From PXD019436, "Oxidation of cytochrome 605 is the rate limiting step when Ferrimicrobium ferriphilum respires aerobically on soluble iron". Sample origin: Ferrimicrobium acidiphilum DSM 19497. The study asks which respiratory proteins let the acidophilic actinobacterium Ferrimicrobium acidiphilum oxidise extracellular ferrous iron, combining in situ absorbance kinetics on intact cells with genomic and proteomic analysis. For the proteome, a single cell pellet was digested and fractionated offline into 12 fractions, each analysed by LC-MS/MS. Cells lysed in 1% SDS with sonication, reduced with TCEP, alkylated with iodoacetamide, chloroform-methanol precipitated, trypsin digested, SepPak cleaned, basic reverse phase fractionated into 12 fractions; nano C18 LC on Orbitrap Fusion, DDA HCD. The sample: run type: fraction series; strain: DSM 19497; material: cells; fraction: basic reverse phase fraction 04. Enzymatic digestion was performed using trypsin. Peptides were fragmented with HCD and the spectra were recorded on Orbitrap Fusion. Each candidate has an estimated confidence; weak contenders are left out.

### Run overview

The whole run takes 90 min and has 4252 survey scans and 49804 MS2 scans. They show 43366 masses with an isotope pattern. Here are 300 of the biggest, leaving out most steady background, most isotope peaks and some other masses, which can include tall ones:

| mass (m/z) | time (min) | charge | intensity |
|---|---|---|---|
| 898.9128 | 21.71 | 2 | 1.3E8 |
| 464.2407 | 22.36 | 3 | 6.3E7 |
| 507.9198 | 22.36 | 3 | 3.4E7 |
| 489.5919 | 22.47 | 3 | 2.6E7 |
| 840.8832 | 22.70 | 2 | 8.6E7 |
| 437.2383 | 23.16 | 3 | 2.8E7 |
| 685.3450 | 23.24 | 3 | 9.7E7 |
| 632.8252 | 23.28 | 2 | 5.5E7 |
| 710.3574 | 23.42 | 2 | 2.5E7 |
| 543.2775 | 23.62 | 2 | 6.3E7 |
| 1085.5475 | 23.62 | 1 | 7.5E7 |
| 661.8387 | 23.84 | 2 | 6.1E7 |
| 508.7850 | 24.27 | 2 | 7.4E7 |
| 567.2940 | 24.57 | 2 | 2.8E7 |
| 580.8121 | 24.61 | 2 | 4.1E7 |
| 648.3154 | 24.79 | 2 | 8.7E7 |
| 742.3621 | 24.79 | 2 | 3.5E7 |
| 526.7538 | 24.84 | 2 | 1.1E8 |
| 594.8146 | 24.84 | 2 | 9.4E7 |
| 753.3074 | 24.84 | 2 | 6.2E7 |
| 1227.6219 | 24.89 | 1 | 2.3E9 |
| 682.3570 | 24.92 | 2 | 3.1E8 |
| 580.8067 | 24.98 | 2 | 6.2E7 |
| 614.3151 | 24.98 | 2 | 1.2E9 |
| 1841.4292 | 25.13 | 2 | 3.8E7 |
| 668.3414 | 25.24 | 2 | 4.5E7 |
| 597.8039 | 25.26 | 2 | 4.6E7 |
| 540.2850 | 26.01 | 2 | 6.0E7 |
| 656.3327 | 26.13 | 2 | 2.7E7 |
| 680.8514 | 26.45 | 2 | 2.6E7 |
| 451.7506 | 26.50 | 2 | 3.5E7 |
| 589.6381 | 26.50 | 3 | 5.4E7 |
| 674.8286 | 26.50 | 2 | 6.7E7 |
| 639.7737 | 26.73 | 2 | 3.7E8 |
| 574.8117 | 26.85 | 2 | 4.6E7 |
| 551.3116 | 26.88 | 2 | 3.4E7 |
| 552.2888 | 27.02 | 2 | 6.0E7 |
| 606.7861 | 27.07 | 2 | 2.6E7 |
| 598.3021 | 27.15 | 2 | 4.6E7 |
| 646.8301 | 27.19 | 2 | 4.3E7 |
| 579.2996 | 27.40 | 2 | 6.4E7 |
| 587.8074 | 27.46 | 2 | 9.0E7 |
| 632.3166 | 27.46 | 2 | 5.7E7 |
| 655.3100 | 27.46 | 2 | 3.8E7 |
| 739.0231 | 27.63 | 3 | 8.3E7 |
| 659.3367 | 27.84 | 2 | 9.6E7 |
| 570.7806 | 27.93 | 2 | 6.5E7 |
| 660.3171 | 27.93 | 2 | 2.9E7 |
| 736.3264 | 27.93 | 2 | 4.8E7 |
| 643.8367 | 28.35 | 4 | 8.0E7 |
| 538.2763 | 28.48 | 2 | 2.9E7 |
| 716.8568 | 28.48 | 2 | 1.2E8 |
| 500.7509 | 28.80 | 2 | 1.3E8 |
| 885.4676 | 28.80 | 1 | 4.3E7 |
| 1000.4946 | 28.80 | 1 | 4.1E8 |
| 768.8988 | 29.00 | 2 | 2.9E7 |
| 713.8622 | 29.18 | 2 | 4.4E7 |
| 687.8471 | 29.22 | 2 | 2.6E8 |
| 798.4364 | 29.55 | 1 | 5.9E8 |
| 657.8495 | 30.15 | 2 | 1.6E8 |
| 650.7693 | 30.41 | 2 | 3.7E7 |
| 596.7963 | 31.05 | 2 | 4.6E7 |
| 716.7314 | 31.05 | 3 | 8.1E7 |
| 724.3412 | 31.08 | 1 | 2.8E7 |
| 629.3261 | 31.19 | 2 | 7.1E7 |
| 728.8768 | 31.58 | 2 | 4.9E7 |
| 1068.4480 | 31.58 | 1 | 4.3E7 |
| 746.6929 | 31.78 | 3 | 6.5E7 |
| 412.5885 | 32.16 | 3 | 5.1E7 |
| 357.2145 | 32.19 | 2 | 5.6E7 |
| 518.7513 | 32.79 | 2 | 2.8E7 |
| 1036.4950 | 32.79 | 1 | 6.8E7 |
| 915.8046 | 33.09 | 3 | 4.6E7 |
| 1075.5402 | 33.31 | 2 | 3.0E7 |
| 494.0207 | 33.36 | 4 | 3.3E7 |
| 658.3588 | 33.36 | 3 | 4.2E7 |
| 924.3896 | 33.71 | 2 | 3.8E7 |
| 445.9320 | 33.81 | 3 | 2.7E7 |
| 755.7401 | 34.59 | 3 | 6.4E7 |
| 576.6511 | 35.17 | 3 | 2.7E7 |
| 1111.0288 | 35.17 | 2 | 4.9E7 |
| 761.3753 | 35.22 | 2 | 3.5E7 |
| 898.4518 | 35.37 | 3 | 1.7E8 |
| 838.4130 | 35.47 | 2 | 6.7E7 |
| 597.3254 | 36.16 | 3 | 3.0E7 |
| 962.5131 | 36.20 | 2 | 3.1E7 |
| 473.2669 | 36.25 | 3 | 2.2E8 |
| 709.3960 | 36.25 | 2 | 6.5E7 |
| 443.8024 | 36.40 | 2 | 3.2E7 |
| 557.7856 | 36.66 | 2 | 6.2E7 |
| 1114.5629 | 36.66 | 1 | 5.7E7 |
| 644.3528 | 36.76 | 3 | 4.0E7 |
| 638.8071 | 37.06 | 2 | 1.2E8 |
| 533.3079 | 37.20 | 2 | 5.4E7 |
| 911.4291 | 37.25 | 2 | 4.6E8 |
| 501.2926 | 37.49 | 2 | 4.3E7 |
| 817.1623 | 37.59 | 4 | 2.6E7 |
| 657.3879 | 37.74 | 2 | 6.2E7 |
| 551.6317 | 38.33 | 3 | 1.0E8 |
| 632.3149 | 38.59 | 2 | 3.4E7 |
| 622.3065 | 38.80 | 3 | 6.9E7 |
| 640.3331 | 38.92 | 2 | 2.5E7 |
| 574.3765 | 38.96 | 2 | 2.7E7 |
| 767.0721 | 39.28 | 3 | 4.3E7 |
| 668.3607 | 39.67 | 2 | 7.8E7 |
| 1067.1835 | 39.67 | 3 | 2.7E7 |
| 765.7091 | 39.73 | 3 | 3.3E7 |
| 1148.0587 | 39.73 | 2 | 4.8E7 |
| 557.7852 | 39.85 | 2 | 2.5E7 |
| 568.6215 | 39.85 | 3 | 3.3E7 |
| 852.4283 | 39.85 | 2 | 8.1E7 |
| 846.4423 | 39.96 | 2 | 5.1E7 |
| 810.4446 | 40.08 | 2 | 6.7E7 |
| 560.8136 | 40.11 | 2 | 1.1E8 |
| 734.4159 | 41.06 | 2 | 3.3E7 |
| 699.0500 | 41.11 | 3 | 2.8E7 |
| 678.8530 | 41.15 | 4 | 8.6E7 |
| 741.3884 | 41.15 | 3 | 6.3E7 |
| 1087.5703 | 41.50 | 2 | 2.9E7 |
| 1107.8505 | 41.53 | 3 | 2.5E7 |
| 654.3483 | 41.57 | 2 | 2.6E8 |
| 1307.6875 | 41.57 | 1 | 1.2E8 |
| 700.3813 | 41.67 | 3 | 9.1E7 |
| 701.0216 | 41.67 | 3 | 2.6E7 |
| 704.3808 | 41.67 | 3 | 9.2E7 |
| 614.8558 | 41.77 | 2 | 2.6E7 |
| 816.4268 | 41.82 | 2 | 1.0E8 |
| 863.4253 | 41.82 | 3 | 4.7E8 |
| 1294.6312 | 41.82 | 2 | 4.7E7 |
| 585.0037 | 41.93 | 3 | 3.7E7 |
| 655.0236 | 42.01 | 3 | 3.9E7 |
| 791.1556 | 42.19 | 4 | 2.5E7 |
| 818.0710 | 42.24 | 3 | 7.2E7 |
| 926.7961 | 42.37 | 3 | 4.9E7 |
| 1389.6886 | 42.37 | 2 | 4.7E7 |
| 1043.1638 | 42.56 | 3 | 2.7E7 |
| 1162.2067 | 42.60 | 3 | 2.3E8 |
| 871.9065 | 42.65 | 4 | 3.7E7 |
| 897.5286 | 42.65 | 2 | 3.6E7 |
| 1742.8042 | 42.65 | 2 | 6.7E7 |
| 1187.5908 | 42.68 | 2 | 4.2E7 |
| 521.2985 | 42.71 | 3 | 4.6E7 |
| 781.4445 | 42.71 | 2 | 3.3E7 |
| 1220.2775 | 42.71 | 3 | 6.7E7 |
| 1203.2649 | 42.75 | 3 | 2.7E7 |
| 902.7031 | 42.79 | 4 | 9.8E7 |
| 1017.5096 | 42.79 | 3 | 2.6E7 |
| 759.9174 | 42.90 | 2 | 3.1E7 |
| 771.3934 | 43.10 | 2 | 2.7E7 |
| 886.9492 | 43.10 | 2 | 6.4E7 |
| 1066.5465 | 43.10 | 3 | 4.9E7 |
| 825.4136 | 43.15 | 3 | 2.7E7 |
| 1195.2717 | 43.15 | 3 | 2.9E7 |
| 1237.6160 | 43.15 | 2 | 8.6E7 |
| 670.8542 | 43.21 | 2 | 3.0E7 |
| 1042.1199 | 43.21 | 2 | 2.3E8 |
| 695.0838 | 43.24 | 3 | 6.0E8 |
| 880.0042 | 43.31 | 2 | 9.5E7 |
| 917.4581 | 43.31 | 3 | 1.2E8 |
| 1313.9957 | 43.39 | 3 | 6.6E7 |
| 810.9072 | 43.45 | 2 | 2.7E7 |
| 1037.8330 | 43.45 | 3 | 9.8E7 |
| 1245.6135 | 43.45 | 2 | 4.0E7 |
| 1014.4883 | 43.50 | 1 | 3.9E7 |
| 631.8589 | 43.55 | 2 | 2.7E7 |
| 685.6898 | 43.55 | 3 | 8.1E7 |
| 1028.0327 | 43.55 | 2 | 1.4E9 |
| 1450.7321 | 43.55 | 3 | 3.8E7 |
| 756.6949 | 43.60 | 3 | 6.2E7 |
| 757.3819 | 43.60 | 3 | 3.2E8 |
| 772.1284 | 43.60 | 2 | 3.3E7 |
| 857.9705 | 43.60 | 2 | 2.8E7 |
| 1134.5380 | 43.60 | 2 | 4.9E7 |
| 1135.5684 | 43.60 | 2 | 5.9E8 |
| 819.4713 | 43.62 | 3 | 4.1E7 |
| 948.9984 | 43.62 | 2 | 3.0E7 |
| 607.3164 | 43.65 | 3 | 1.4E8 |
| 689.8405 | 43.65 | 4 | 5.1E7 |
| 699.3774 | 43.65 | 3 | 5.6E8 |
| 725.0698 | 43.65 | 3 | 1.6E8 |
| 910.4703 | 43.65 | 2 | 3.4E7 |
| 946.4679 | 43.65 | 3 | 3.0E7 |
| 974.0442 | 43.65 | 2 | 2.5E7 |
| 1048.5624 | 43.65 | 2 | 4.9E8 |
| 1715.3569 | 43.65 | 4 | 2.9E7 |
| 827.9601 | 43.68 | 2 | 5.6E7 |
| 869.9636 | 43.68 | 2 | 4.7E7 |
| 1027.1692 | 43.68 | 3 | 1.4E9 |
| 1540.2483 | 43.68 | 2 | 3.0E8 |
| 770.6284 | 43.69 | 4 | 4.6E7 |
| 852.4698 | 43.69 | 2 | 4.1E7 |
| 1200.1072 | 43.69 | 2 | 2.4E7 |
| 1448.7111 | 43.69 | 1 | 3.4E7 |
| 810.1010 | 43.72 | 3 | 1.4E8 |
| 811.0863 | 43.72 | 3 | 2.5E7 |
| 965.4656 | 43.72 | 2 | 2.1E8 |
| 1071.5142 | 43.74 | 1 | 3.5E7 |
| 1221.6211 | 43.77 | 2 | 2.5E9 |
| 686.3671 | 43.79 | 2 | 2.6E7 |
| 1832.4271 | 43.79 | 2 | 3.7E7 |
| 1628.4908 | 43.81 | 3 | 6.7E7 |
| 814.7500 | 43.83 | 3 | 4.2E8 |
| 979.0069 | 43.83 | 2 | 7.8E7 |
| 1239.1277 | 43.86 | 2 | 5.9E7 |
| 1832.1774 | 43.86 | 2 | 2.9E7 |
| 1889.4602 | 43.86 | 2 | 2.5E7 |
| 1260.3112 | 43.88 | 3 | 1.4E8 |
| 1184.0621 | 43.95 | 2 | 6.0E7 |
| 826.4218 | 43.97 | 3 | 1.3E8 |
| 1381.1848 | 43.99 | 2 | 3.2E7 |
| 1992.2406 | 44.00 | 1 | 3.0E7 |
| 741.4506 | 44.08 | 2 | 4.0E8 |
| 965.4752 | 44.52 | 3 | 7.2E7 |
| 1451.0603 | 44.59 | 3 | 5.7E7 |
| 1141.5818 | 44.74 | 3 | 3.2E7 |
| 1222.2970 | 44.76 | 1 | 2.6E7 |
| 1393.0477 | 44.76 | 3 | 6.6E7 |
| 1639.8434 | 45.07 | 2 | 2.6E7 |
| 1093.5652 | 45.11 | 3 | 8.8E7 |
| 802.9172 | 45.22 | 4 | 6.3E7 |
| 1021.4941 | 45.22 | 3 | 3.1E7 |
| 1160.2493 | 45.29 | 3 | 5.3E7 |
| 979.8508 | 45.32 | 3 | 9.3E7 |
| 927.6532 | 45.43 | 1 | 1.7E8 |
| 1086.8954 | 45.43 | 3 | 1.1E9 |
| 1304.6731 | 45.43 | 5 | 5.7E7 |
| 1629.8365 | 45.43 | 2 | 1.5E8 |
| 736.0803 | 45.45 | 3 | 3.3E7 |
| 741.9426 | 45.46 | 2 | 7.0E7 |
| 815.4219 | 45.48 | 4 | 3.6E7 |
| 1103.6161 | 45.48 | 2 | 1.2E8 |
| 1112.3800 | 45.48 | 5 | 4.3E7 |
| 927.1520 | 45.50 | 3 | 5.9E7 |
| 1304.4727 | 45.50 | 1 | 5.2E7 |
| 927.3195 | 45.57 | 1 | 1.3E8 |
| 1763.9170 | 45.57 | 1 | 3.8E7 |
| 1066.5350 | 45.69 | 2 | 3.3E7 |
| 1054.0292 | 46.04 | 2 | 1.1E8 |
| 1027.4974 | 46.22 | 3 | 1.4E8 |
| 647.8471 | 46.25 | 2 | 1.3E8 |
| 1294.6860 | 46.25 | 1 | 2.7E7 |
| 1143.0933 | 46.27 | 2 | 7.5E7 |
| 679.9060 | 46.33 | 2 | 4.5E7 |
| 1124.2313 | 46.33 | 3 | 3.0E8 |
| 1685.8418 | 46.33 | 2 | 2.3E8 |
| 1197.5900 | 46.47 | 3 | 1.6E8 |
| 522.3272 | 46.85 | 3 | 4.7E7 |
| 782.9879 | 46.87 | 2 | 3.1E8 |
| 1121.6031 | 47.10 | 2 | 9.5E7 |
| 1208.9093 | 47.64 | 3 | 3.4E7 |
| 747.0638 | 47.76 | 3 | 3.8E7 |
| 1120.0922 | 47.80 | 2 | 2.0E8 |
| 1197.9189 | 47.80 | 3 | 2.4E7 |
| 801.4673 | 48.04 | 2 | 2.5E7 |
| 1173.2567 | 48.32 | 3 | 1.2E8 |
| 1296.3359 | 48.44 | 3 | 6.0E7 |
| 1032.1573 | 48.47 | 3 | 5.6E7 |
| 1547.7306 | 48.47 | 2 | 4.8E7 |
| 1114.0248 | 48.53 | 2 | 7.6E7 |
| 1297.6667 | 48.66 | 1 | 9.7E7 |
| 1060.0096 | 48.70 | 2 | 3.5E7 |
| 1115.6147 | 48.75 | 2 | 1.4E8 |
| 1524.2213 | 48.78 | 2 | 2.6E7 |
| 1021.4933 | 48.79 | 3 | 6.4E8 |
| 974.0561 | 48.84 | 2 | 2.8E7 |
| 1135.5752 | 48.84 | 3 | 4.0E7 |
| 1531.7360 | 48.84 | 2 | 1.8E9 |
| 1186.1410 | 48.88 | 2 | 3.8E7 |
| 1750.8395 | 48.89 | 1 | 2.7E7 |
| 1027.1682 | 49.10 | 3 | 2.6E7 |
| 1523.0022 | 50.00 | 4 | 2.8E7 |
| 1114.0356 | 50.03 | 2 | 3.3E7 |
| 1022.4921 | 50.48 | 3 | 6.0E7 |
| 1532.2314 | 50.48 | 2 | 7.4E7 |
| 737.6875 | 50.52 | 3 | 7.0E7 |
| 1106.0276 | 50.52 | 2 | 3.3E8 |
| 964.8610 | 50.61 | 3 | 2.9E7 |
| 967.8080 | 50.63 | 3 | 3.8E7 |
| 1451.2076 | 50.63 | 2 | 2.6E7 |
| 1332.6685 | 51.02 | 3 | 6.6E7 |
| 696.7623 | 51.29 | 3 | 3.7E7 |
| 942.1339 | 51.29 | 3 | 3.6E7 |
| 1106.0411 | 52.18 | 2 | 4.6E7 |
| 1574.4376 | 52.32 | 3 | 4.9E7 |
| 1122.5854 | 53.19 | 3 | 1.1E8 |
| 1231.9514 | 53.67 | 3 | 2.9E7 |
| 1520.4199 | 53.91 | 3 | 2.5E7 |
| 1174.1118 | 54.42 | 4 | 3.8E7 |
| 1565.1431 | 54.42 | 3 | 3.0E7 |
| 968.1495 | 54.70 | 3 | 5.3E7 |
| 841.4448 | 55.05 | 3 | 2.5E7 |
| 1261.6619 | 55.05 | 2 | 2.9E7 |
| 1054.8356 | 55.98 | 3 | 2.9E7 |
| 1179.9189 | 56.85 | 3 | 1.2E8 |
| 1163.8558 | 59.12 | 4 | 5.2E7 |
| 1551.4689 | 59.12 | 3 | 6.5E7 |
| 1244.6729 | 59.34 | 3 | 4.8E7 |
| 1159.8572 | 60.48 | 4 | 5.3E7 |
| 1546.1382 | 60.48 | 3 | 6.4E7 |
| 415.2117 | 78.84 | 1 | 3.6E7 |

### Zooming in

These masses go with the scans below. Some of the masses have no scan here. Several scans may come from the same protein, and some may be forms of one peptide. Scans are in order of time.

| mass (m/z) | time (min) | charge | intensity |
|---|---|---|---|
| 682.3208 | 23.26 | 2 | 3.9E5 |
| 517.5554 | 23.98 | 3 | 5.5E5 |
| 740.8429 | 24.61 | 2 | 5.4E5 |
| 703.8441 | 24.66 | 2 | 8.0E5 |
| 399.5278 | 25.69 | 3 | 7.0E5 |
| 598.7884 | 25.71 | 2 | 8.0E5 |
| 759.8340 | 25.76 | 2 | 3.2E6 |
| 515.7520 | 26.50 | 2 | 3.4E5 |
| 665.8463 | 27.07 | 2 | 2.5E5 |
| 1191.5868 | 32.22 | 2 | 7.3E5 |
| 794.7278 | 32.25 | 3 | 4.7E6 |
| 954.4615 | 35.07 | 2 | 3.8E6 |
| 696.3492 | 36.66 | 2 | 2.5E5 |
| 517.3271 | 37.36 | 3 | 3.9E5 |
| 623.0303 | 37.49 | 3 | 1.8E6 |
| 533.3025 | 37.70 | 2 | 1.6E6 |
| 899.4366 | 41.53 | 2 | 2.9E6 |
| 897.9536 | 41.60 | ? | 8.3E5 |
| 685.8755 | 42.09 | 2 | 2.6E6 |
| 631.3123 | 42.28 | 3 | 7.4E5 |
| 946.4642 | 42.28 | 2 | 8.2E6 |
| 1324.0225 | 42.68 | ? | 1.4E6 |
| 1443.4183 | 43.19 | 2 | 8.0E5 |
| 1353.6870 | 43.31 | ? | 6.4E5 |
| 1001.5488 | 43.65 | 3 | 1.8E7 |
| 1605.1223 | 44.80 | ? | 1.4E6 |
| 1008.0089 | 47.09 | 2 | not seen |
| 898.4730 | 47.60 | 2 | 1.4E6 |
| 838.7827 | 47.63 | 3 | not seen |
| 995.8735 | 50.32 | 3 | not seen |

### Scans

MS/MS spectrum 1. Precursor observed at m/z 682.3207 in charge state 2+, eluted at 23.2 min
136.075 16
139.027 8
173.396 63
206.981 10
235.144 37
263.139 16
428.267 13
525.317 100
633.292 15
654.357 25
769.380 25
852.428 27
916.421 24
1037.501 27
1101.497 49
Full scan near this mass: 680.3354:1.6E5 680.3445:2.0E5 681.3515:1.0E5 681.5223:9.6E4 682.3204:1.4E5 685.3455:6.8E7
Annotation: 428.267 -> y4+; 525.317 -> y5+; 654.357 -> y6+; 769.380 -> y7+; 916.421 -> y8+; 1101.497 -> y10+; 263.139 -> b2+; 852.428 -> y8-CH4SO+; 1037.501 -> y10-CH4SO+; 235.144 -> a2+; 136.075 -> Imm-Y
Peptide: VYGQM[+15.9949]DEPPGVR
Estimated confidence: 0.99
Protein: ATP synthase subunit beta (atpD1, A0A0D8FYN2)

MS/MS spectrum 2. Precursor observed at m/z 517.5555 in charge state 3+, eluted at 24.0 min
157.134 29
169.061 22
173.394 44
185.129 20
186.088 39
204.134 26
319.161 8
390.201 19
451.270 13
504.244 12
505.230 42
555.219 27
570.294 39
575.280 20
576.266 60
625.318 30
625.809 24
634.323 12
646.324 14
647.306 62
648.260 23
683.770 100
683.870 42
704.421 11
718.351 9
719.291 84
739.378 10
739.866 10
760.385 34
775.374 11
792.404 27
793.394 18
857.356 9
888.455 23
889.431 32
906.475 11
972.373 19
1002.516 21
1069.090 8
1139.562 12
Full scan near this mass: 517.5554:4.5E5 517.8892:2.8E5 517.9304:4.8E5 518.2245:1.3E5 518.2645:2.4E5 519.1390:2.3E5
Annotation: 972.373 -> y7+; 555.219 -> y8++; 648.260 -> y10++; 683.770 -> y11++; 719.291 -> y12++; 185.129 -> b2+; 157.134 -> a2+
Peptide: LAAGEHDDW[+31.9898]EGYR
Estimated confidence: 0.80
Protein: Putative pyridoxine/pyridoxamine 5'-phosphate oxidase (FEAC_14670, A0A0D8FV59), if the peptide is right

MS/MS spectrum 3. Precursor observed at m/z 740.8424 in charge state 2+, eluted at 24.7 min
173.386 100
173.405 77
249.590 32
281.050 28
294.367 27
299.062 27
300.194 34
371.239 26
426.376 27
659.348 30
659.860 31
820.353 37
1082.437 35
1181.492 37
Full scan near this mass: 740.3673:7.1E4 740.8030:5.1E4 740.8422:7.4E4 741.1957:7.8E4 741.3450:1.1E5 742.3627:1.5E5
Annotation: 371.239 -> y3+; 820.353 -> y7+; 1082.437 -> y9+; 1181.492 -> y10+; 300.194 -> b3+
Peptide: SVIVM[+15.9949]DDSSC[+57.0215]PVR
Estimated confidence: 0.85
Protein: NADH-quinone oxidoreductase subunit 1 (nqo1, A0A0D8FWY3)

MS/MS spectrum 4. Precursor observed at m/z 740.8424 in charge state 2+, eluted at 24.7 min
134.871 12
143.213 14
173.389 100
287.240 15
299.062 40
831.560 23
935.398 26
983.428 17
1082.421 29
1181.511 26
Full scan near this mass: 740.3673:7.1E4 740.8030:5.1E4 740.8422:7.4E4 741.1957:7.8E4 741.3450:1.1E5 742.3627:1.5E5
Annotation: 935.398 -> y8+; 1082.421 -> y9+; 1181.511 -> y10+
Peptide: SVIVM[+15.9949]DDSSC[+57.0215]PVR
Estimated confidence: 0.90
Protein: NADH-quinone oxidoreductase subunit 1 (nqo1, A0A0D8FWY3)

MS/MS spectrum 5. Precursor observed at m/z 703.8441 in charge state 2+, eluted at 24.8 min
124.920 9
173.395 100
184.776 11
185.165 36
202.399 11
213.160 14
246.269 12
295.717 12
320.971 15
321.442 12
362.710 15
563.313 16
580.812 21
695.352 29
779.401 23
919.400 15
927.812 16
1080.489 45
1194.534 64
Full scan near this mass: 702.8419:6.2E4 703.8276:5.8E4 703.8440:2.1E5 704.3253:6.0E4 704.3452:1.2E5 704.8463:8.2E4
Annotation: 779.401 -> y7+; 1080.489 -> y10+; 1194.534 -> y11+; 213.160 -> b2+; 185.165 -> a2+
Peptide: VINGDESEPATFK
Estimated confidence: 0.90
Protein: NADH-quinone oxidoreductase subunit 1 (nqo1, A0A0D8FWY3)

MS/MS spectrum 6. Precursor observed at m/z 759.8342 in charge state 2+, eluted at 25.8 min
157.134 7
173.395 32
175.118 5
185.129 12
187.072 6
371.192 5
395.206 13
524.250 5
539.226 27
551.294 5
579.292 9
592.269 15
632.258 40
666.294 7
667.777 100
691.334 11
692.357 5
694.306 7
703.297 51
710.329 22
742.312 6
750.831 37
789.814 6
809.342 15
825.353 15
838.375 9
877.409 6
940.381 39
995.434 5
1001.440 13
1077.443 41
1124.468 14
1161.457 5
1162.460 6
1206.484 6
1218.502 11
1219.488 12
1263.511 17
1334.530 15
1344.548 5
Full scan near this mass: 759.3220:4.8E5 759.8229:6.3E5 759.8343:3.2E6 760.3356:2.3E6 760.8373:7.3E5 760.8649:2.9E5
Annotation: 175.118 -> y1+; 395.206 -> y3+; 524.250 -> y4+; 710.329 -> y5+; 825.353 -> y6+; 940.381 -> y7+; 1077.443 -> y8+; 539.226 -> y8++; 1206.484 -> y9+; 1263.511 -> y10+; 632.258 -> y10++; 1334.530 -> y11+; 667.777 -> y11++; 703.297 -> y12++; 185.129 -> b2+; 579.292 -> b6+; 694.306 -> b7+; 809.342 -> b8+; 995.434 -> b9+; 1124.468 -> b10+; 1344.548 -> b12+; 157.134 -> a2+; 551.294 -> a6+; 750.831 -> p-H2O++; 187.072 -> internal-GE
Peptide: LAAGEHDDWEGYR
Estimated confidence: 0.99
Protein: Putative pyridoxine/pyridoxamine 5'-phosphate oxidase (FEAC_14670, A0A0D8FV59)

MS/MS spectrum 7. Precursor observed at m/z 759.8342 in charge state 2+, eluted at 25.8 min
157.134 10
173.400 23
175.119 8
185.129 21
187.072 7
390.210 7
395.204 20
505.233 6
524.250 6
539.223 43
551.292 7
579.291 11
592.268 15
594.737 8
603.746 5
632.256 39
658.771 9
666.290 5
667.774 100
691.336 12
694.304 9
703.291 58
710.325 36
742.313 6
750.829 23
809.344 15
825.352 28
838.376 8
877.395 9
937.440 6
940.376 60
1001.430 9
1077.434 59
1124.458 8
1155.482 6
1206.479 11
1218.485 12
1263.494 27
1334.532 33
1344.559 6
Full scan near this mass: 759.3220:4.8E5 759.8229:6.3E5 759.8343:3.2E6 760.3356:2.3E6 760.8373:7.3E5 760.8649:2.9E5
The same precursor as scan 6 and at about the same time. Recurring here: that scan's y8+, y8++, y9+, y10+, y10++, y11+, y11++ and y12++.
Annotation: 175.119 -> y1+; 395.204 -> y3+; 524.250 -> y4+; 710.325 -> y5+; 825.352 -> y6+; 940.376 -> y7+; 1077.434 -> y8+; 539.223 -> y8++; 1206.479 -> y9+; 603.746 -> y9++; 1263.494 -> y10+; 632.256 -> y10++; 1334.532 -> y11+; 667.774 -> y11++; 703.291 -> y12++; 185.129 -> b2+; 579.291 -> b6+; 809.344 -> b8+; 1124.458 -> b10+; 1344.559 -> b12+; 594.737 -> y9-H2O++; 658.771 -> y11-H2O++; 157.134 -> a2+; 551.292 -> a6+; 750.829 -> p-H2O++; 187.072 -> internal-GE
Peptide: LAAGEHDDWEGYR
Estimated confidence: 0.99
Protein: Putative pyridoxine/pyridoxamine 5'-phosphate oxidase (FEAC_14670, A0A0D8FV59)

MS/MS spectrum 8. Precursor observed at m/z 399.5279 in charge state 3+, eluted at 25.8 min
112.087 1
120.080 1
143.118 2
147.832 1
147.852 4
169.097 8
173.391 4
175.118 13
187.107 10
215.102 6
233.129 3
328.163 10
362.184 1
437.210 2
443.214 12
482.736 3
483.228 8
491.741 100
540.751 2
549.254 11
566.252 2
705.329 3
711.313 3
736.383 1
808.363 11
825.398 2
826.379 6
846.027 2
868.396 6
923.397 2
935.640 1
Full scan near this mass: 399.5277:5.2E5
Annotation: 175.118 -> y1+; 437.210 -> y3+; 566.252 -> y4+; 443.214 -> y6++; 491.741 -> y7++; 328.163 -> y7+++; 549.254 -> y8++; 215.102 -> b2+; 705.329 -> y5-NH3+; 868.396 -> y6-NH3+; 482.736 -> y7-H2O++; 483.228 -> y7-NH3++; 187.107 -> a2+; 808.363 -> internal-PYREFD; 112.087 -> Imm-R-NH3; 120.080 -> Imm-F
Peptide: VDPYREFDR
Estimated confidence: 0.99
Protein: 18 kDa heat shock protein (FEAC_27360, A0A0D8FTF7)

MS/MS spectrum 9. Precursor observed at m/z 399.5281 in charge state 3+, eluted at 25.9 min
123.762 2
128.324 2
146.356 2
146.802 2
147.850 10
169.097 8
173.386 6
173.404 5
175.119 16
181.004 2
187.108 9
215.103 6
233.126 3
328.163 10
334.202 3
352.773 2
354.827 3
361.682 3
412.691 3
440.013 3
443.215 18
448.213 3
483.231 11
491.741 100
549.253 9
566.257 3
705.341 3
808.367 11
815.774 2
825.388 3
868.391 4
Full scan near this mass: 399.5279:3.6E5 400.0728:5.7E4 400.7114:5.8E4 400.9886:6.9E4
The same precursor as scan 8 and at about the same time. Recurring here: scan 8's b2+, y1+, y4+, y6++, y7++, y7+++ and y8++.
Annotation: 175.119 -> y1+; 566.257 -> y4+; 361.682 -> y5++; 443.215 -> y6++; 491.741 -> y7++; 328.163 -> y7+++; 549.253 -> y8++; 215.103 -> b2+; 868.391 -> y6-NH3+; 483.231 -> y7-NH3++; 187.108 -> a2+; 808.367 -> internal-PYREFD
Peptide: VDPYREFDR
Estimated confidence: 0.99
Protein: 18 kDa heat shock protein (FEAC_27360, A0A0D8FTF7)

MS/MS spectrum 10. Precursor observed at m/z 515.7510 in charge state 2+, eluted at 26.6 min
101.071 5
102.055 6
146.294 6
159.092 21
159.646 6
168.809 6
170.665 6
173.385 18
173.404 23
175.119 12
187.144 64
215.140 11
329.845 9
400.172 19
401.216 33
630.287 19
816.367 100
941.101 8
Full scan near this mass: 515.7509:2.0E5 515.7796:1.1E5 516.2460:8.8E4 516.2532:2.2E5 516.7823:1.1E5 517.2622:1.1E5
Annotation: 175.119 -> y1+; 816.367 -> y6+; 215.140 -> b2+; 401.216 -> b3+; 630.287 -> b5+; 400.172 -> y6-NH3++; 187.144 -> a2+; 102.055 -> Imm-E; 159.092 -> Imm-W
Peptide: TIWNDPER
Estimated confidence: 0.99
Protein: acetate--CoA ligase (acsA1, A0A0D8FU52)

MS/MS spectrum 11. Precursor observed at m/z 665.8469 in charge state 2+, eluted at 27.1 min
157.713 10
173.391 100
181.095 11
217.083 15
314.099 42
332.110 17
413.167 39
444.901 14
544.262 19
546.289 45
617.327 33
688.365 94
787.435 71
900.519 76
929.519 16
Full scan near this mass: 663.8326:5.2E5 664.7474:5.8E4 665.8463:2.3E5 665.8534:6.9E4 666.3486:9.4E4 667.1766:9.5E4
Annotation: 546.289 -> y6+; 617.327 -> y7+; 688.365 -> y8+; 787.435 -> y9+; 900.519 -> y10+; 332.110 -> b3+; 544.262 -> b5+; 314.099 -> b3-H2O+; 413.167 -> b4-H2O+; 217.083 -> a2+
Peptide: DESVLVAAPTGSGK
Estimated confidence: 0.90
Protein: ATP-dependent RNA helicase DbpA (dbpA1, A0A0D8FXK7)

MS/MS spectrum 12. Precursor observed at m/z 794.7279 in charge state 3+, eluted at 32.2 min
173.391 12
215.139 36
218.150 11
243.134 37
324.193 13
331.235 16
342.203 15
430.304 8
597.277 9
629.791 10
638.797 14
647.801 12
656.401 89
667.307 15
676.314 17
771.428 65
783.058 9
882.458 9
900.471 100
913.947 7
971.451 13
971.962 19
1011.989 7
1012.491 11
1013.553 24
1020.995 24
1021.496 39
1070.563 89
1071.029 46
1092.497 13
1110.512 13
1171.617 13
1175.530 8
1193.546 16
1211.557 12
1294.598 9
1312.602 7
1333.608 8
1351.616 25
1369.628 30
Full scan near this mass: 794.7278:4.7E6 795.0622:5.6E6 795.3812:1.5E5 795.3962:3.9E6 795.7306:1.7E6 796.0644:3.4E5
Annotation: 218.150 -> y2+; 331.235 -> y3+; 430.304 -> y4+; 656.401 -> y6+; 771.428 -> y7+; 900.471 -> y8+; 1013.553 -> y9+; 1070.563 -> y10+; 1171.617 -> y11+; 913.947 -> y18++; 971.451 -> y19++; 1020.995 -> y20++; 243.134 -> b2+; 342.203 -> b3+; 1110.512 -> b11+; 1211.557 -> b12+; 1312.602 -> b13+; 1369.628 -> b14+; 882.458 -> y8-H2O+; 1011.989 -> y20-H2O++; 1012.491 -> y20-NH3++; 324.193 -> b3-H2O+; 1092.497 -> b11-H2O+; 1193.546 -> b12-H2O+; 597.277 -> b12-H2O++; 1294.598 -> b13-H2O+; 647.801 -> b13-H2O++; 1351.616 -> b14-H2O+; 676.314 -> b14-H2O++; 215.139 -> a2+; 1021.496 -> y20++ iso1
Peptide: ELVVDGHTSGDTTGLEDPEVLAK
Estimated confidence: 0.99
Protein: acetate--CoA ligase (acsA1, A0A0D8FU52)

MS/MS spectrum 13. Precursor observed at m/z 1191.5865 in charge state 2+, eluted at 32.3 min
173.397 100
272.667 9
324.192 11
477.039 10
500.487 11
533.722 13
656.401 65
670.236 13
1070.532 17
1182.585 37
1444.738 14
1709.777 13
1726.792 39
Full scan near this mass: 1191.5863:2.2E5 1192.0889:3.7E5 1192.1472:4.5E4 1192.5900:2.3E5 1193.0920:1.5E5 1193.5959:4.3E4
Annotation: 656.401 -> y6+; 1444.738 -> y14+; 1070.532 -> y21++; 1726.792 -> b17+; 324.192 -> b3-H2O+; 1182.585 -> p-H2O++
Peptide: ELVVDGHTSGDTTGLEDPEVLAK
Estimated confidence: 0.60
Protein: acetate--CoA ligase (acsA1, A0A0D8FU52), if the peptide is right

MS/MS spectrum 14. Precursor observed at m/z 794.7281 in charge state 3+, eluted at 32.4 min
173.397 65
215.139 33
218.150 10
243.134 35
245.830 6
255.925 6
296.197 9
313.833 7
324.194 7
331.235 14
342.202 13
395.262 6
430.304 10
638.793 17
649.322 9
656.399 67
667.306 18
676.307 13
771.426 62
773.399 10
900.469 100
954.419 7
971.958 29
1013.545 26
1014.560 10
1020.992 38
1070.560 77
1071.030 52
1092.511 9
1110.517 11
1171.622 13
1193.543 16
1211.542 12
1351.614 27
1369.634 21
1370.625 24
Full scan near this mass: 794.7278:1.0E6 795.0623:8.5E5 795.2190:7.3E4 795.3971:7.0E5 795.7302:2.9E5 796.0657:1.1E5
Same precursor as scan 12 and at about the same time. The peaks in common include scan 12's y3+, y4+, y6+, y7+, y8+, y9+, y11+ and y20++.
Annotation: 218.150 -> y2+; 331.235 -> y3+; 430.304 -> y4+; 656.399 -> y6+; 771.426 -> y7+; 900.469 -> y8+; 1013.545 -> y9+; 1171.622 -> y11+; 1020.992 -> y20++; 243.134 -> b2+; 342.202 -> b3+; 1110.517 -> b11+; 1369.634 -> b14+; 324.194 -> b3-H2O+; 1193.543 -> b12-H2O+; 1351.614 -> b14-H2O+; 676.307 -> b14-H2O++; 215.139 -> a2+; 1370.625 -> b14+ iso1
Peptide: ELVVDGHTSGDTTGLEDPEVLAK
Estimated confidence: 0.99
Protein: acetate--CoA ligase (acsA1, A0A0D8FU52)

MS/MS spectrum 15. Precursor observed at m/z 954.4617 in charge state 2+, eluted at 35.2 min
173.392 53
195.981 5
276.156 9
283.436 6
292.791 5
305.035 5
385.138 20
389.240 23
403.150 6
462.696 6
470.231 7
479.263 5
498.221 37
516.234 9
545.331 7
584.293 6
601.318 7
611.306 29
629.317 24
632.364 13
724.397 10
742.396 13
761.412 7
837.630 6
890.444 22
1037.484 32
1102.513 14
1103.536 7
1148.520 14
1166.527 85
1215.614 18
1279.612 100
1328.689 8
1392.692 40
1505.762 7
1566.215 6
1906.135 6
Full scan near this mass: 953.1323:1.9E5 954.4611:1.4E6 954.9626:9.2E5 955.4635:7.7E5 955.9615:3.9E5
Annotation: 276.156 -> y2+; 389.240 -> y3+; 545.331 -> y5+; 632.364 -> y6+; 761.412 -> y7+; 890.444 -> y8+; 1037.484 -> y9+; 1166.527 -> y10+; 1279.612 -> y11+; 1392.692 -> y12+; 1505.762 -> y13+; 403.150 -> b4+; 516.234 -> b5+; 629.317 -> b6+; 742.396 -> b7+; 1148.520 -> y10-H2O+; 1215.614 -> y11-CH4SO+; 1328.689 -> y12-CH4SO+; 385.138 -> b4-H2O+; 498.221 -> b5-H2O+; 611.306 -> b6-H2O+; 724.397 -> b7-H2O+; 601.318 -> a6+
Peptide: EGTDLLLEM[+15.9949]EESGVIEK
Estimated confidence: 0.99
Protein: ATP synthase subunit beta (atpD1, A0A0D8FYN2)

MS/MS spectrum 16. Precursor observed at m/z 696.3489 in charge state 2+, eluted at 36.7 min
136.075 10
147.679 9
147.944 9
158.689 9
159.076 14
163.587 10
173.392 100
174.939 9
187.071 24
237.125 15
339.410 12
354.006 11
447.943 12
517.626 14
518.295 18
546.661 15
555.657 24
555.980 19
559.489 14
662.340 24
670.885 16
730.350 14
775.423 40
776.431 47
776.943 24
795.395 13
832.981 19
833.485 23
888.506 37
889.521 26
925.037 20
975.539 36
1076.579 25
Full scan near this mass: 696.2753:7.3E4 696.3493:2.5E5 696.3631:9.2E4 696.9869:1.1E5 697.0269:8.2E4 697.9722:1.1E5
Annotation: 662.340 -> y6+; 775.423 -> y7+; 888.506 -> y8+; 975.539 -> y9+; 1076.579 -> y10+; 187.071 -> b2+; 730.350 -> b7+; 159.076 -> a2+
Peptide: GEETSLIESLEGK
Estimated confidence: 0.99
Protein: NADH-quinone oxidoreductase subunit 1 (nqo1, A0A0D8FWY3)

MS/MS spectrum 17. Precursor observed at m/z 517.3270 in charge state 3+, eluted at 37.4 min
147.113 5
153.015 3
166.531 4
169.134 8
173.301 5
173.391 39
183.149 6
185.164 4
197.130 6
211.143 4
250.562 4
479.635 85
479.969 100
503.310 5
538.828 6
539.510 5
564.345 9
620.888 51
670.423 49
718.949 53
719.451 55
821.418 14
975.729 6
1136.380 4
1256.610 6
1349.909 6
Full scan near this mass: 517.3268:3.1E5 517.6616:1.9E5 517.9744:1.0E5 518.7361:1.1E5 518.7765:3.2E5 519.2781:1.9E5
Annotation: 147.113 -> y1+; 564.345 -> y10++; 620.888 -> y11++; 670.423 -> y12++; 718.949 -> y13++; 479.635 -> y13+++; 211.143 -> b2+; 503.310 -> b9++; 183.149 -> a2+; 479.969 -> y13+++ iso1; 719.451 -> y13++ iso1
Peptide: LPVIDRTPLIALTK
Estimated confidence: 0.90
Protein: Acetyltransferase Pat (FEAC_21050, A0A0D8FS62)

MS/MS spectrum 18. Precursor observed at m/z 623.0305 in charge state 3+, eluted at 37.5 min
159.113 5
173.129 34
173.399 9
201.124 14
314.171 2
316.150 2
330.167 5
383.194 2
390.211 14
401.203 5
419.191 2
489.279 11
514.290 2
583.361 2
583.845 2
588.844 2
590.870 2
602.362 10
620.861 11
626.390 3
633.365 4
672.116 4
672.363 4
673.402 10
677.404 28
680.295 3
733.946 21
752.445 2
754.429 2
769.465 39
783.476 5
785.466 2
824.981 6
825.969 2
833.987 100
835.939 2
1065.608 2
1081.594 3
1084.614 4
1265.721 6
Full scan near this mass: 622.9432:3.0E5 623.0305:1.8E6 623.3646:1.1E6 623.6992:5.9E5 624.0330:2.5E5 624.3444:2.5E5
Annotation: 390.211 -> y4+; 489.279 -> y5+; 602.362 -> y6+; 673.402 -> y7+; 1084.614 -> y11+; 620.861 -> y12++; 677.404 -> y13++; 733.946 -> y14++; 769.465 -> y15++; 833.987 -> y16++; 201.124 -> b2+; 330.167 -> b3+; 401.203 -> b4+; 514.290 -> b5+; 783.476 -> b7+; 1081.594 -> b10+; 1265.721 -> b12+; 633.365 -> b12++; 824.981 -> y16-H2O++; 383.194 -> b4-H2O+; 588.844 -> b11-H2O++; 173.129 -> a2+; 314.171 -> internal-IEA
Peptide: SIEAILRPNSLALVGASR
Estimated confidence: 0.99
Protein: Acetyltransferase Pat (FEAC_21050, A0A0D8FS62)

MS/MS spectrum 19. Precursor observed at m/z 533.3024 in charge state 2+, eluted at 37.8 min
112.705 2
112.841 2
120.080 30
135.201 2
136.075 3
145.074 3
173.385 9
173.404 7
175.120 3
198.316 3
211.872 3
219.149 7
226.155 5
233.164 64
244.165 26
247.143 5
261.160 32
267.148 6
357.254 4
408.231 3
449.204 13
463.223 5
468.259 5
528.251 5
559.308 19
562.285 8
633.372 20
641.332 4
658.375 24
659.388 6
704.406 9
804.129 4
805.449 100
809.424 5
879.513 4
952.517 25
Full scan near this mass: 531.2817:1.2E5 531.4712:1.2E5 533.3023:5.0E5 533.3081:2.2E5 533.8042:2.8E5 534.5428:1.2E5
Annotation: 244.165 -> y2+; 357.254 -> y3+; 559.308 -> y5+; 658.375 -> y6+; 805.449 -> y7+; 952.517 -> y8+; 261.160 -> b2+; 408.231 -> b3+; 226.155 -> y2-H2O+; 233.164 -> a2+; 219.149 -> internal-FV-CO; 247.143 -> internal-FV; 449.204 -> internal-FVSD; 120.080 -> Imm-F
Peptide: IFFVSDIPK
Estimated confidence: 0.99
Protein: Acetyl-coenzyme A synthetase (acsA3, A0A0D8FSF9)

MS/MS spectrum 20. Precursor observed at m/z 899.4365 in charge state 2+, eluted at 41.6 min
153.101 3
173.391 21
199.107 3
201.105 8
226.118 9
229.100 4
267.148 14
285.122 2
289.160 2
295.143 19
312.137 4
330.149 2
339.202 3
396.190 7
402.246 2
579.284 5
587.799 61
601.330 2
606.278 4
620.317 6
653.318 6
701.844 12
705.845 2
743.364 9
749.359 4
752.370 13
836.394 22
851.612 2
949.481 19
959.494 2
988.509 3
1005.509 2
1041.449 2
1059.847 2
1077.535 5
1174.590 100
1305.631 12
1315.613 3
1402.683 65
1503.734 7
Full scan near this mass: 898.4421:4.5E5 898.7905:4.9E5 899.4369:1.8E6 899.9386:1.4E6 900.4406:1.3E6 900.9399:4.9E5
Annotation: 289.160 -> y2+; 402.246 -> y3+; 620.317 -> y5+; 749.359 -> y6+; 836.394 -> y7+; 949.481 -> y8+; 1077.535 -> y9+; 1174.590 -> y10+; 587.799 -> y10++; 1305.631 -> y11+; 653.318 -> y11++; 1402.683 -> y12+; 701.844 -> y12++; 1503.734 -> y13+; 752.370 -> y13++; 295.143 -> b2+; 396.190 -> b3+; 579.284 -> y10-NH3++; 743.364 -> y13-H2O++; 606.278 -> b5-H2O+; 267.148 -> a2+; 199.107 -> internal-TP; 201.105 -> internal-PM-CO; 226.118 -> internal-PQ; 229.100 -> internal-PM; 312.137 -> internal-TPM-H2O; 330.149 -> internal-TPM; 339.202 -> internal-PQL
Peptide: FFTPMPQLSESMLNR
Estimated confidence: 0.99
Protein: Acetyltransferase Pat (FEAC_21050, A0A0D8FS62)

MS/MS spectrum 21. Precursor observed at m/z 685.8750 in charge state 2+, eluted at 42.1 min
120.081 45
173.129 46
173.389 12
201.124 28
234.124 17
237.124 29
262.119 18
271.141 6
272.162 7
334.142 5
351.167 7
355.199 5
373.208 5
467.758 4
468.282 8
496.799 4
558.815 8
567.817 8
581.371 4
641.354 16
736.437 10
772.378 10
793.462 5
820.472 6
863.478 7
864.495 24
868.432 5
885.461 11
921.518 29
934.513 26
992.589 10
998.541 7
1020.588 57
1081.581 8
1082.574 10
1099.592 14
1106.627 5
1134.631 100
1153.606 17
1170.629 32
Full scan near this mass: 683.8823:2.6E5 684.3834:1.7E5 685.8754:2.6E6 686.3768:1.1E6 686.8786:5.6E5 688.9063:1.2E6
Annotation: 237.124 -> y2+; 351.167 -> y3+; 772.378 -> y8+; 885.461 -> y9+; 998.541 -> y10+; 1099.592 -> y11+; 1170.629 -> y12+; 201.124 -> b2+; 272.162 -> b3+; 373.208 -> b4+; 736.437 -> b7+; 793.462 -> b8+; 864.495 -> b9+; 921.518 -> b10+; 1020.588 -> b11+; 1134.631 -> b12+; 567.817 -> b12++; 641.354 -> b13++; 334.142 -> y3-NH3+; 868.432 -> y9-NH3+; 1081.581 -> y11-H2O+; 1082.574 -> y11-NH3+; 1153.606 -> y12-NH3+; 355.199 -> b4-H2O+; 468.282 -> b5-H2O+; 581.371 -> b6-H2O+; 558.815 -> b12-H2O++; 173.129 -> a2+; 992.589 -> a11+; 234.124 -> internal-NF-CO; 262.119 -> internal-NF; 271.141 -> internal-GVN; 120.081 -> Imm-F
Peptide: SIATLLHGAGVNFA
Estimated confidence: 0.99
Protein: Anaerobic glycerol-3-phosphate dehydrogenase subunit C (glpC1, A0A0D8FV79)

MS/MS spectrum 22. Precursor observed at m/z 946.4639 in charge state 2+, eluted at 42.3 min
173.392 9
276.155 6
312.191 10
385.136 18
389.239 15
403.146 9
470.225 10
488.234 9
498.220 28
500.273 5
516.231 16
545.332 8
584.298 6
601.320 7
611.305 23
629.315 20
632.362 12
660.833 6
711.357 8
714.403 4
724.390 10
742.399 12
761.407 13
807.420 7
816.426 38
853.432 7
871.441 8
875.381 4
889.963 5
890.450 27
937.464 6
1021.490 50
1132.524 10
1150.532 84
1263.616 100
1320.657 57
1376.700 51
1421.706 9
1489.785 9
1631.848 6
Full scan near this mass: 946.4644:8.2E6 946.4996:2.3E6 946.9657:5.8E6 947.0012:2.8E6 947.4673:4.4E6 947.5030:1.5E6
Compared with scan 15, the neutral mass is about 16.00 Da lighter. Recurring here: scan 15's b6+, b7+, y2+, y3+, y5+, y6+, y7+ and y8+. Shifted by that mass: scan 15's y9+ to 1021.490, y10+ to 1150.532, y11+ to 1263.616, y12+ to 1376.700, y13+ to 1489.785.
Annotation: 276.155 -> y2+; 389.239 -> y3+; 545.332 -> y5+; 632.362 -> y6+; 761.407 -> y7+; 890.450 -> y8+; 1021.490 -> y9+; 1150.532 -> y10+; 1263.616 -> y11+; 1376.700 -> y12+; 1489.785 -> y13+; 853.432 -> y15++; 403.146 -> b4+; 516.231 -> b5+; 629.315 -> b6+; 742.399 -> b7+; 871.441 -> b8+; 1132.524 -> y10-H2O+; 385.136 -> b4-H2O+; 498.220 -> b5-H2O+; 611.305 -> b6-H2O+; 724.390 -> b7-H2O+; 488.234 -> a5+; 601.320 -> a6+; 714.403 -> a7+; 937.464 -> p-H2O++
Peptide: EGTDLLLEMEESGVIEK
Estimated confidence: 0.99
Protein: ATP synthase subunit beta (atpD1, A0A0D8FYN2)

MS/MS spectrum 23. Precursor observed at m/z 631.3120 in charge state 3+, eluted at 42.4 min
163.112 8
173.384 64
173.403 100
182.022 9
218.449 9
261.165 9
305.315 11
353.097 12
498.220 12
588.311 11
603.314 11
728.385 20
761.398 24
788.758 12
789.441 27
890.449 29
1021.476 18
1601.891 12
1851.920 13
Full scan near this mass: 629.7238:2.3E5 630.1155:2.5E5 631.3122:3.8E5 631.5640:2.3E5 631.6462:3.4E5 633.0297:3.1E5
Same neutral mass as scan 22, in a different charge state and at about the same time. Shared peaks include scan 22's y7+, y8+ and y9+.
Annotation: 761.398 -> y7+; 890.449 -> y8+; 1021.476 -> y9+; 498.220 -> b5-H2O+
Peptide: EGTDLLLEMEESGVIEK
Estimated confidence: 0.60
Protein: ATP synthase subunit beta (atpD1, A0A0D8FYN2), if the peptide is right

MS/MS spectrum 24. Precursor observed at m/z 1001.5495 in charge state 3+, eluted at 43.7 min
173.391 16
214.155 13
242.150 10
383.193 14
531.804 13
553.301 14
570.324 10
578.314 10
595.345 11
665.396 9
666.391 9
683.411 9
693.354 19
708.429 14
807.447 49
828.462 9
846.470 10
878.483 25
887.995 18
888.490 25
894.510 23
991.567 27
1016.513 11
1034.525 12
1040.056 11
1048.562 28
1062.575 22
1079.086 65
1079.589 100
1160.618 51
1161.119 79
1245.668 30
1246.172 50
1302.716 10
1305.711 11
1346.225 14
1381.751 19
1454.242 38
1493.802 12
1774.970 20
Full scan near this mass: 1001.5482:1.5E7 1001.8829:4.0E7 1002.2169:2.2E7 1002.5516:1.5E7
Annotation: 807.447 -> y7+; 878.483 -> y8+; 991.567 -> y9+; 1493.802 -> y14+; 1774.970 -> y17+; 887.995 -> y17++; 1079.086 -> y21++; 1160.618 -> y22++; 1245.668 -> y24++; 242.150 -> b2+; 570.324 -> b6+; 683.411 -> b7+; 846.470 -> b8+; 383.193 -> b4-NH3+; 553.301 -> b6-NH3+; 665.396 -> b7-H2O+; 828.462 -> b8-H2O+; 214.155 -> a2+; 888.490 -> y17++ iso1; 1079.589 -> y21++ iso1; 1161.119 -> y22++ iso1; 1246.172 -> y24++ iso1
Peptide: QIASLGIYPAVDPLASTSNILAPHIVGER
Estimated confidence: 0.90
Protein: ATP synthase subunit beta (atpD1, A0A0D8FYN2)

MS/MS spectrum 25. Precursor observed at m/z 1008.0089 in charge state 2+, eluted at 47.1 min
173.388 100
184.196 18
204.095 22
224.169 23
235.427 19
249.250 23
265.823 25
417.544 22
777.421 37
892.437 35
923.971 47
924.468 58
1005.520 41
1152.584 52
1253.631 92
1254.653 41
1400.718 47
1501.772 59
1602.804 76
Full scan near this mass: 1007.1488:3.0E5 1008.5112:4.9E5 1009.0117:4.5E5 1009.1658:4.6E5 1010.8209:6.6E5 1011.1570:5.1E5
Annotation: 777.421 -> y7+; 892.437 -> y8+; 1005.520 -> y9+; 1152.584 -> y10+; 1253.631 -> y11+; 1400.718 -> y12+; 1501.772 -> y13+; 1602.804 -> y14+; 923.971 -> y16++; 924.468 -> y16++ iso1
Peptide: PAPFTTFTFLDATTELSR
Estimated confidence: 0.99
Protein: ATP synthase subunit beta (atpD1, A0A0D8FYN2)

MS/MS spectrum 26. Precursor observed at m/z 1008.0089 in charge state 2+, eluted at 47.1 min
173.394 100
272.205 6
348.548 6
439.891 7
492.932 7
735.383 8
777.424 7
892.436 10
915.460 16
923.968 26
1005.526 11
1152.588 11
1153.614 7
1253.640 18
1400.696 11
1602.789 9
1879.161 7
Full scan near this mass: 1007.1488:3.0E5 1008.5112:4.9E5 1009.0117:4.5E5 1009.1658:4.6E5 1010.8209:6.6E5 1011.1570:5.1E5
The same precursor as scan 25 and at about the same time. The peaks in common include scan 25's y7+, y8+, y9+, y10+, y11+, y12+, y14+ and y16++.
Annotation: 777.424 -> y7+; 892.436 -> y8+; 1005.526 -> y9+; 1152.588 -> y10+; 1253.640 -> y11+; 1400.696 -> y12+; 1602.789 -> y14+; 923.968 -> y16++; 915.460 -> y16-NH3++
Peptide: PAPFTTFTFLDATTELSR
Estimated confidence: 0.90
Protein: ATP synthase subunit beta (atpD1, A0A0D8FYN2)

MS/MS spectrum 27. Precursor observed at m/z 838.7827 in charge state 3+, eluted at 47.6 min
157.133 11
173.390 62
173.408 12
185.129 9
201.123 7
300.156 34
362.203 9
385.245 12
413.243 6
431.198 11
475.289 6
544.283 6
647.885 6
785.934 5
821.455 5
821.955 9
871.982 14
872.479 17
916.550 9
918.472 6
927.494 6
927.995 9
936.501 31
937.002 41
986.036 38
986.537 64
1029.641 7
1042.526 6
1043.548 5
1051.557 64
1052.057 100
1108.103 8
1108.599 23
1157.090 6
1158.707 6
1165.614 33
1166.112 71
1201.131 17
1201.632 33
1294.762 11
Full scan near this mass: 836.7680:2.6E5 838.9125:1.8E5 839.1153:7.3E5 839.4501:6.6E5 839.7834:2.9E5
Annotation: 362.203 -> y4+; 475.289 -> y5+; 916.550 -> y9+; 1029.641 -> y10+; 1294.762 -> y12+; 647.885 -> y12++; 785.934 -> y14++; 821.455 -> y15++; 871.982 -> y16++; 936.501 -> y17++; 986.036 -> y18++; 1051.557 -> y19++; 1108.103 -> y20++; 1165.614 -> y21++; 1201.131 -> y22++; 185.129 -> b2+; 300.156 -> b3+; 413.243 -> b4+; 544.283 -> b5+; 927.494 -> y17-H2O++; 927.995 -> y17-NH3++; 1157.090 -> y21-NH3++; 157.133 -> a2+; 385.245 -> a4+; 431.198 -> internal-ADIM; 821.955 -> y15++ iso1; 872.479 -> y16++ iso1; 937.002 -> y17++ iso1; 986.537 -> y18++ iso1; 1052.057 -> y19++ iso1; 1166.112 -> y21++ iso1; 1201.632 -> y22++ iso1
Peptide: IADIMVETAFEHQITQIVIGASK
Estimated confidence: 0.99
Protein: Sensor protein KdpD (kdpD2, A0A0D8FTI1)

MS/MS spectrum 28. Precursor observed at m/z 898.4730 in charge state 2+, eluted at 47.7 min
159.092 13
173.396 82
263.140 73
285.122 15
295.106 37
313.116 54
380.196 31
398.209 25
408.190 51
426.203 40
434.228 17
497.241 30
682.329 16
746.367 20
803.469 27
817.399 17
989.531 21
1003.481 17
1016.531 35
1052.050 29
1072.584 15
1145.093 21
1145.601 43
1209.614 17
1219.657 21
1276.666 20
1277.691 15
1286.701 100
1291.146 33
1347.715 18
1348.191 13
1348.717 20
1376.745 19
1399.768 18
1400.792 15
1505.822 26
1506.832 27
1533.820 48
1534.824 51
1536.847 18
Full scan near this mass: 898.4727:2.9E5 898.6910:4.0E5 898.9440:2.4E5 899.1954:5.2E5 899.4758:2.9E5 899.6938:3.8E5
Annotation: 263.140 -> y2+; 1072.584 -> b9+; 1219.657 -> b10+; 1276.666 -> b11+; 1533.820 -> b14+; 1209.614 -> y11-H2O+; 1505.822 -> a14+; 1506.832 -> a14+ iso1; 1534.824 -> b14+ iso1
Peptide: LIDRAEINFFGVSAPF
Estimated confidence: 0.80
Protein: Acetyl-coenzyme A synthetase (acsA3, A0A0D8FSF9), if the peptide is right

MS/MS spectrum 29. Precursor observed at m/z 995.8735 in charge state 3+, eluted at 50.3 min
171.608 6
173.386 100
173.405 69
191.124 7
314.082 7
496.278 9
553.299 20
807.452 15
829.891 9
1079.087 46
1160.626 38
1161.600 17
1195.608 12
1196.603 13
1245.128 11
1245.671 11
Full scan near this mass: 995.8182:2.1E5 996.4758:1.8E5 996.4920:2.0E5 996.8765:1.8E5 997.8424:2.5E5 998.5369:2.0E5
Relative to scan 24, this peptide measures about 17.03 Da lighter. Recurring here: that scan's y7+, y21++, y22++ and y24++. Moved by the same mass: that scan's b6+ to 553.299.
Annotation: 807.452 -> y7+; 1079.087 -> y21++; 1160.626 -> y22++; 1245.671 -> y24++; 496.278 -> b5+; 553.299 -> b6+
Peptide: [-17.0265]-QIASLGIYPAVDPLASTSNILAPHIVGER
Estimated confidence: 0.60
Protein: ATP synthase subunit beta (atpD1, A0A0D8FYN2), if the peptide is right

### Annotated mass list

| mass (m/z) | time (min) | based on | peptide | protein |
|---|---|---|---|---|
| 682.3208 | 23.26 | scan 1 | VYGQM[+15.9949]DEPPGVR | atpD1 |
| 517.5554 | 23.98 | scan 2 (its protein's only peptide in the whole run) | LAAGEHDDW[+31.9898]EGYR (uncertain) | Putative pyridoxine/pyridoxamine 5'-phosphate oxidase (A0A0D8FV59), if the peptide is right (rests on one peptide) |
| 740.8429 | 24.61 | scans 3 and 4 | SVIVM[+15.9949]DDSSC[+57.0215]PVR | nqo1 |
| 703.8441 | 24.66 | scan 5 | VINGDESEPATFK | nqo1 |
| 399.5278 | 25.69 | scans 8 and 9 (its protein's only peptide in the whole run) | VDPYREFDR | 18 kDa heat shock protein (A0A0D8FTF7) (rests on one peptide) |
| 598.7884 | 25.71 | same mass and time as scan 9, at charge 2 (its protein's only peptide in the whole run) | VDPYREFDR | 18 kDa heat shock protein (A0A0D8FTF7) (rests on one peptide) |
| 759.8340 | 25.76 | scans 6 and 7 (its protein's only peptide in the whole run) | LAAGEHDDWEGYR | Putative pyridoxine/pyridoxamine 5'-phosphate oxidase (A0A0D8FV59) (rests on one peptide) |
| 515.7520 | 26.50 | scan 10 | TIWNDPER | acsA1 |
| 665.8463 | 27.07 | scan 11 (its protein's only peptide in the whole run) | DESVLVAAPTGSGK | dbpA1 (rests on one peptide) |
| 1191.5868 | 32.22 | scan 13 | ELVVDGHTSGDTTGLEDPEVLAK (uncertain) | acsA1, if the peptide is right |
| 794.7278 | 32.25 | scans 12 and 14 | ELVVDGHTSGDTTGLEDPEVLAK | acsA1 |
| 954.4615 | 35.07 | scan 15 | EGTDLLLEM[+15.9949]EESGVIEK | atpD1 |
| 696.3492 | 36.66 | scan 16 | GEETSLIESLEGK | nqo1 |
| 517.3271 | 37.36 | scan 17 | LPVIDRTPLIALTK | Acetyltransferase Pat (A0A0D8FS62) |
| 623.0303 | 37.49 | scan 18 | SIEAILRPNSLALVGASR | Acetyltransferase Pat (A0A0D8FS62) |
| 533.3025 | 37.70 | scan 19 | IFFVSDIPK | acsA3 |
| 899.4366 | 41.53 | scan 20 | FFTPMPQLSESMLNR | Acetyltransferase Pat (A0A0D8FS62) |
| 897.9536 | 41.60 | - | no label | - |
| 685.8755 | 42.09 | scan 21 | SIATLLHGAGVNFA | glpC1 |
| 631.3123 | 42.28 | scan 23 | EGTDLLLEMEESGVIEK (uncertain) | atpD1, if the peptide is right |
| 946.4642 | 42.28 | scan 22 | EGTDLLLEMEESGVIEK | atpD1 |
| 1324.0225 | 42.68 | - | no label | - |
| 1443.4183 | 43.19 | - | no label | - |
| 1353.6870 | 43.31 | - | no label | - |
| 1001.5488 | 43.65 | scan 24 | QIASLGIYPAVDPLASTSNILAPHIVGER | atpD1 |
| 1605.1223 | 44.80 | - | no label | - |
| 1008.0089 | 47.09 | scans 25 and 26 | PAPFTTFTFLDATTELSR | atpD1 |
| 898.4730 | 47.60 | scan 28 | LIDRAEINFFGVSAPF (uncertain) | acsA3, if the peptide is right |
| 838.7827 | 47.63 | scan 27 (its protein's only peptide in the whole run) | IADIMVETAFEHQITQIVIGASK | kdpD2 (rests on one peptide) |
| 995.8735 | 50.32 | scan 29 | [-17.0265]-QIASLGIYPAVDPLASTSNILAPHIVGER (uncertain) | atpD1, if the peptide is right |

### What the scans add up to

- Scans 1, 15, 22, 24, 25 and 26: 4 peptides of ATP synthase subunit beta (atpD1, A0A0D8FYN2). These scans cover residues 205-221, 225-236 and 327-373 of its 482 residues. Scans 23 and 29 may belong here too.
- Scans 3, 4, 5 and 16: 3 peptides of NADH-quinone oxidoreductase subunit 1 (nqo1, A0A0D8FWY3). These scans cover residues 77-89, 170-182 and 318-330 of its 431 residues.
- Scans 10, 12 and 14: 2 peptides of acetate--CoA ligase (acsA1, A0A0D8FU52). These scans cover residues 487-494 and 627-649 of its 655 residues. Scan 13 may belong here too.
- Scans 17, 18 and 20: 3 peptides of Acetyltransferase Pat (FEAC_21050, A0A0D8FS62). These scans cover residues 51-65, 193-210 and 779-792 of its 849 residues.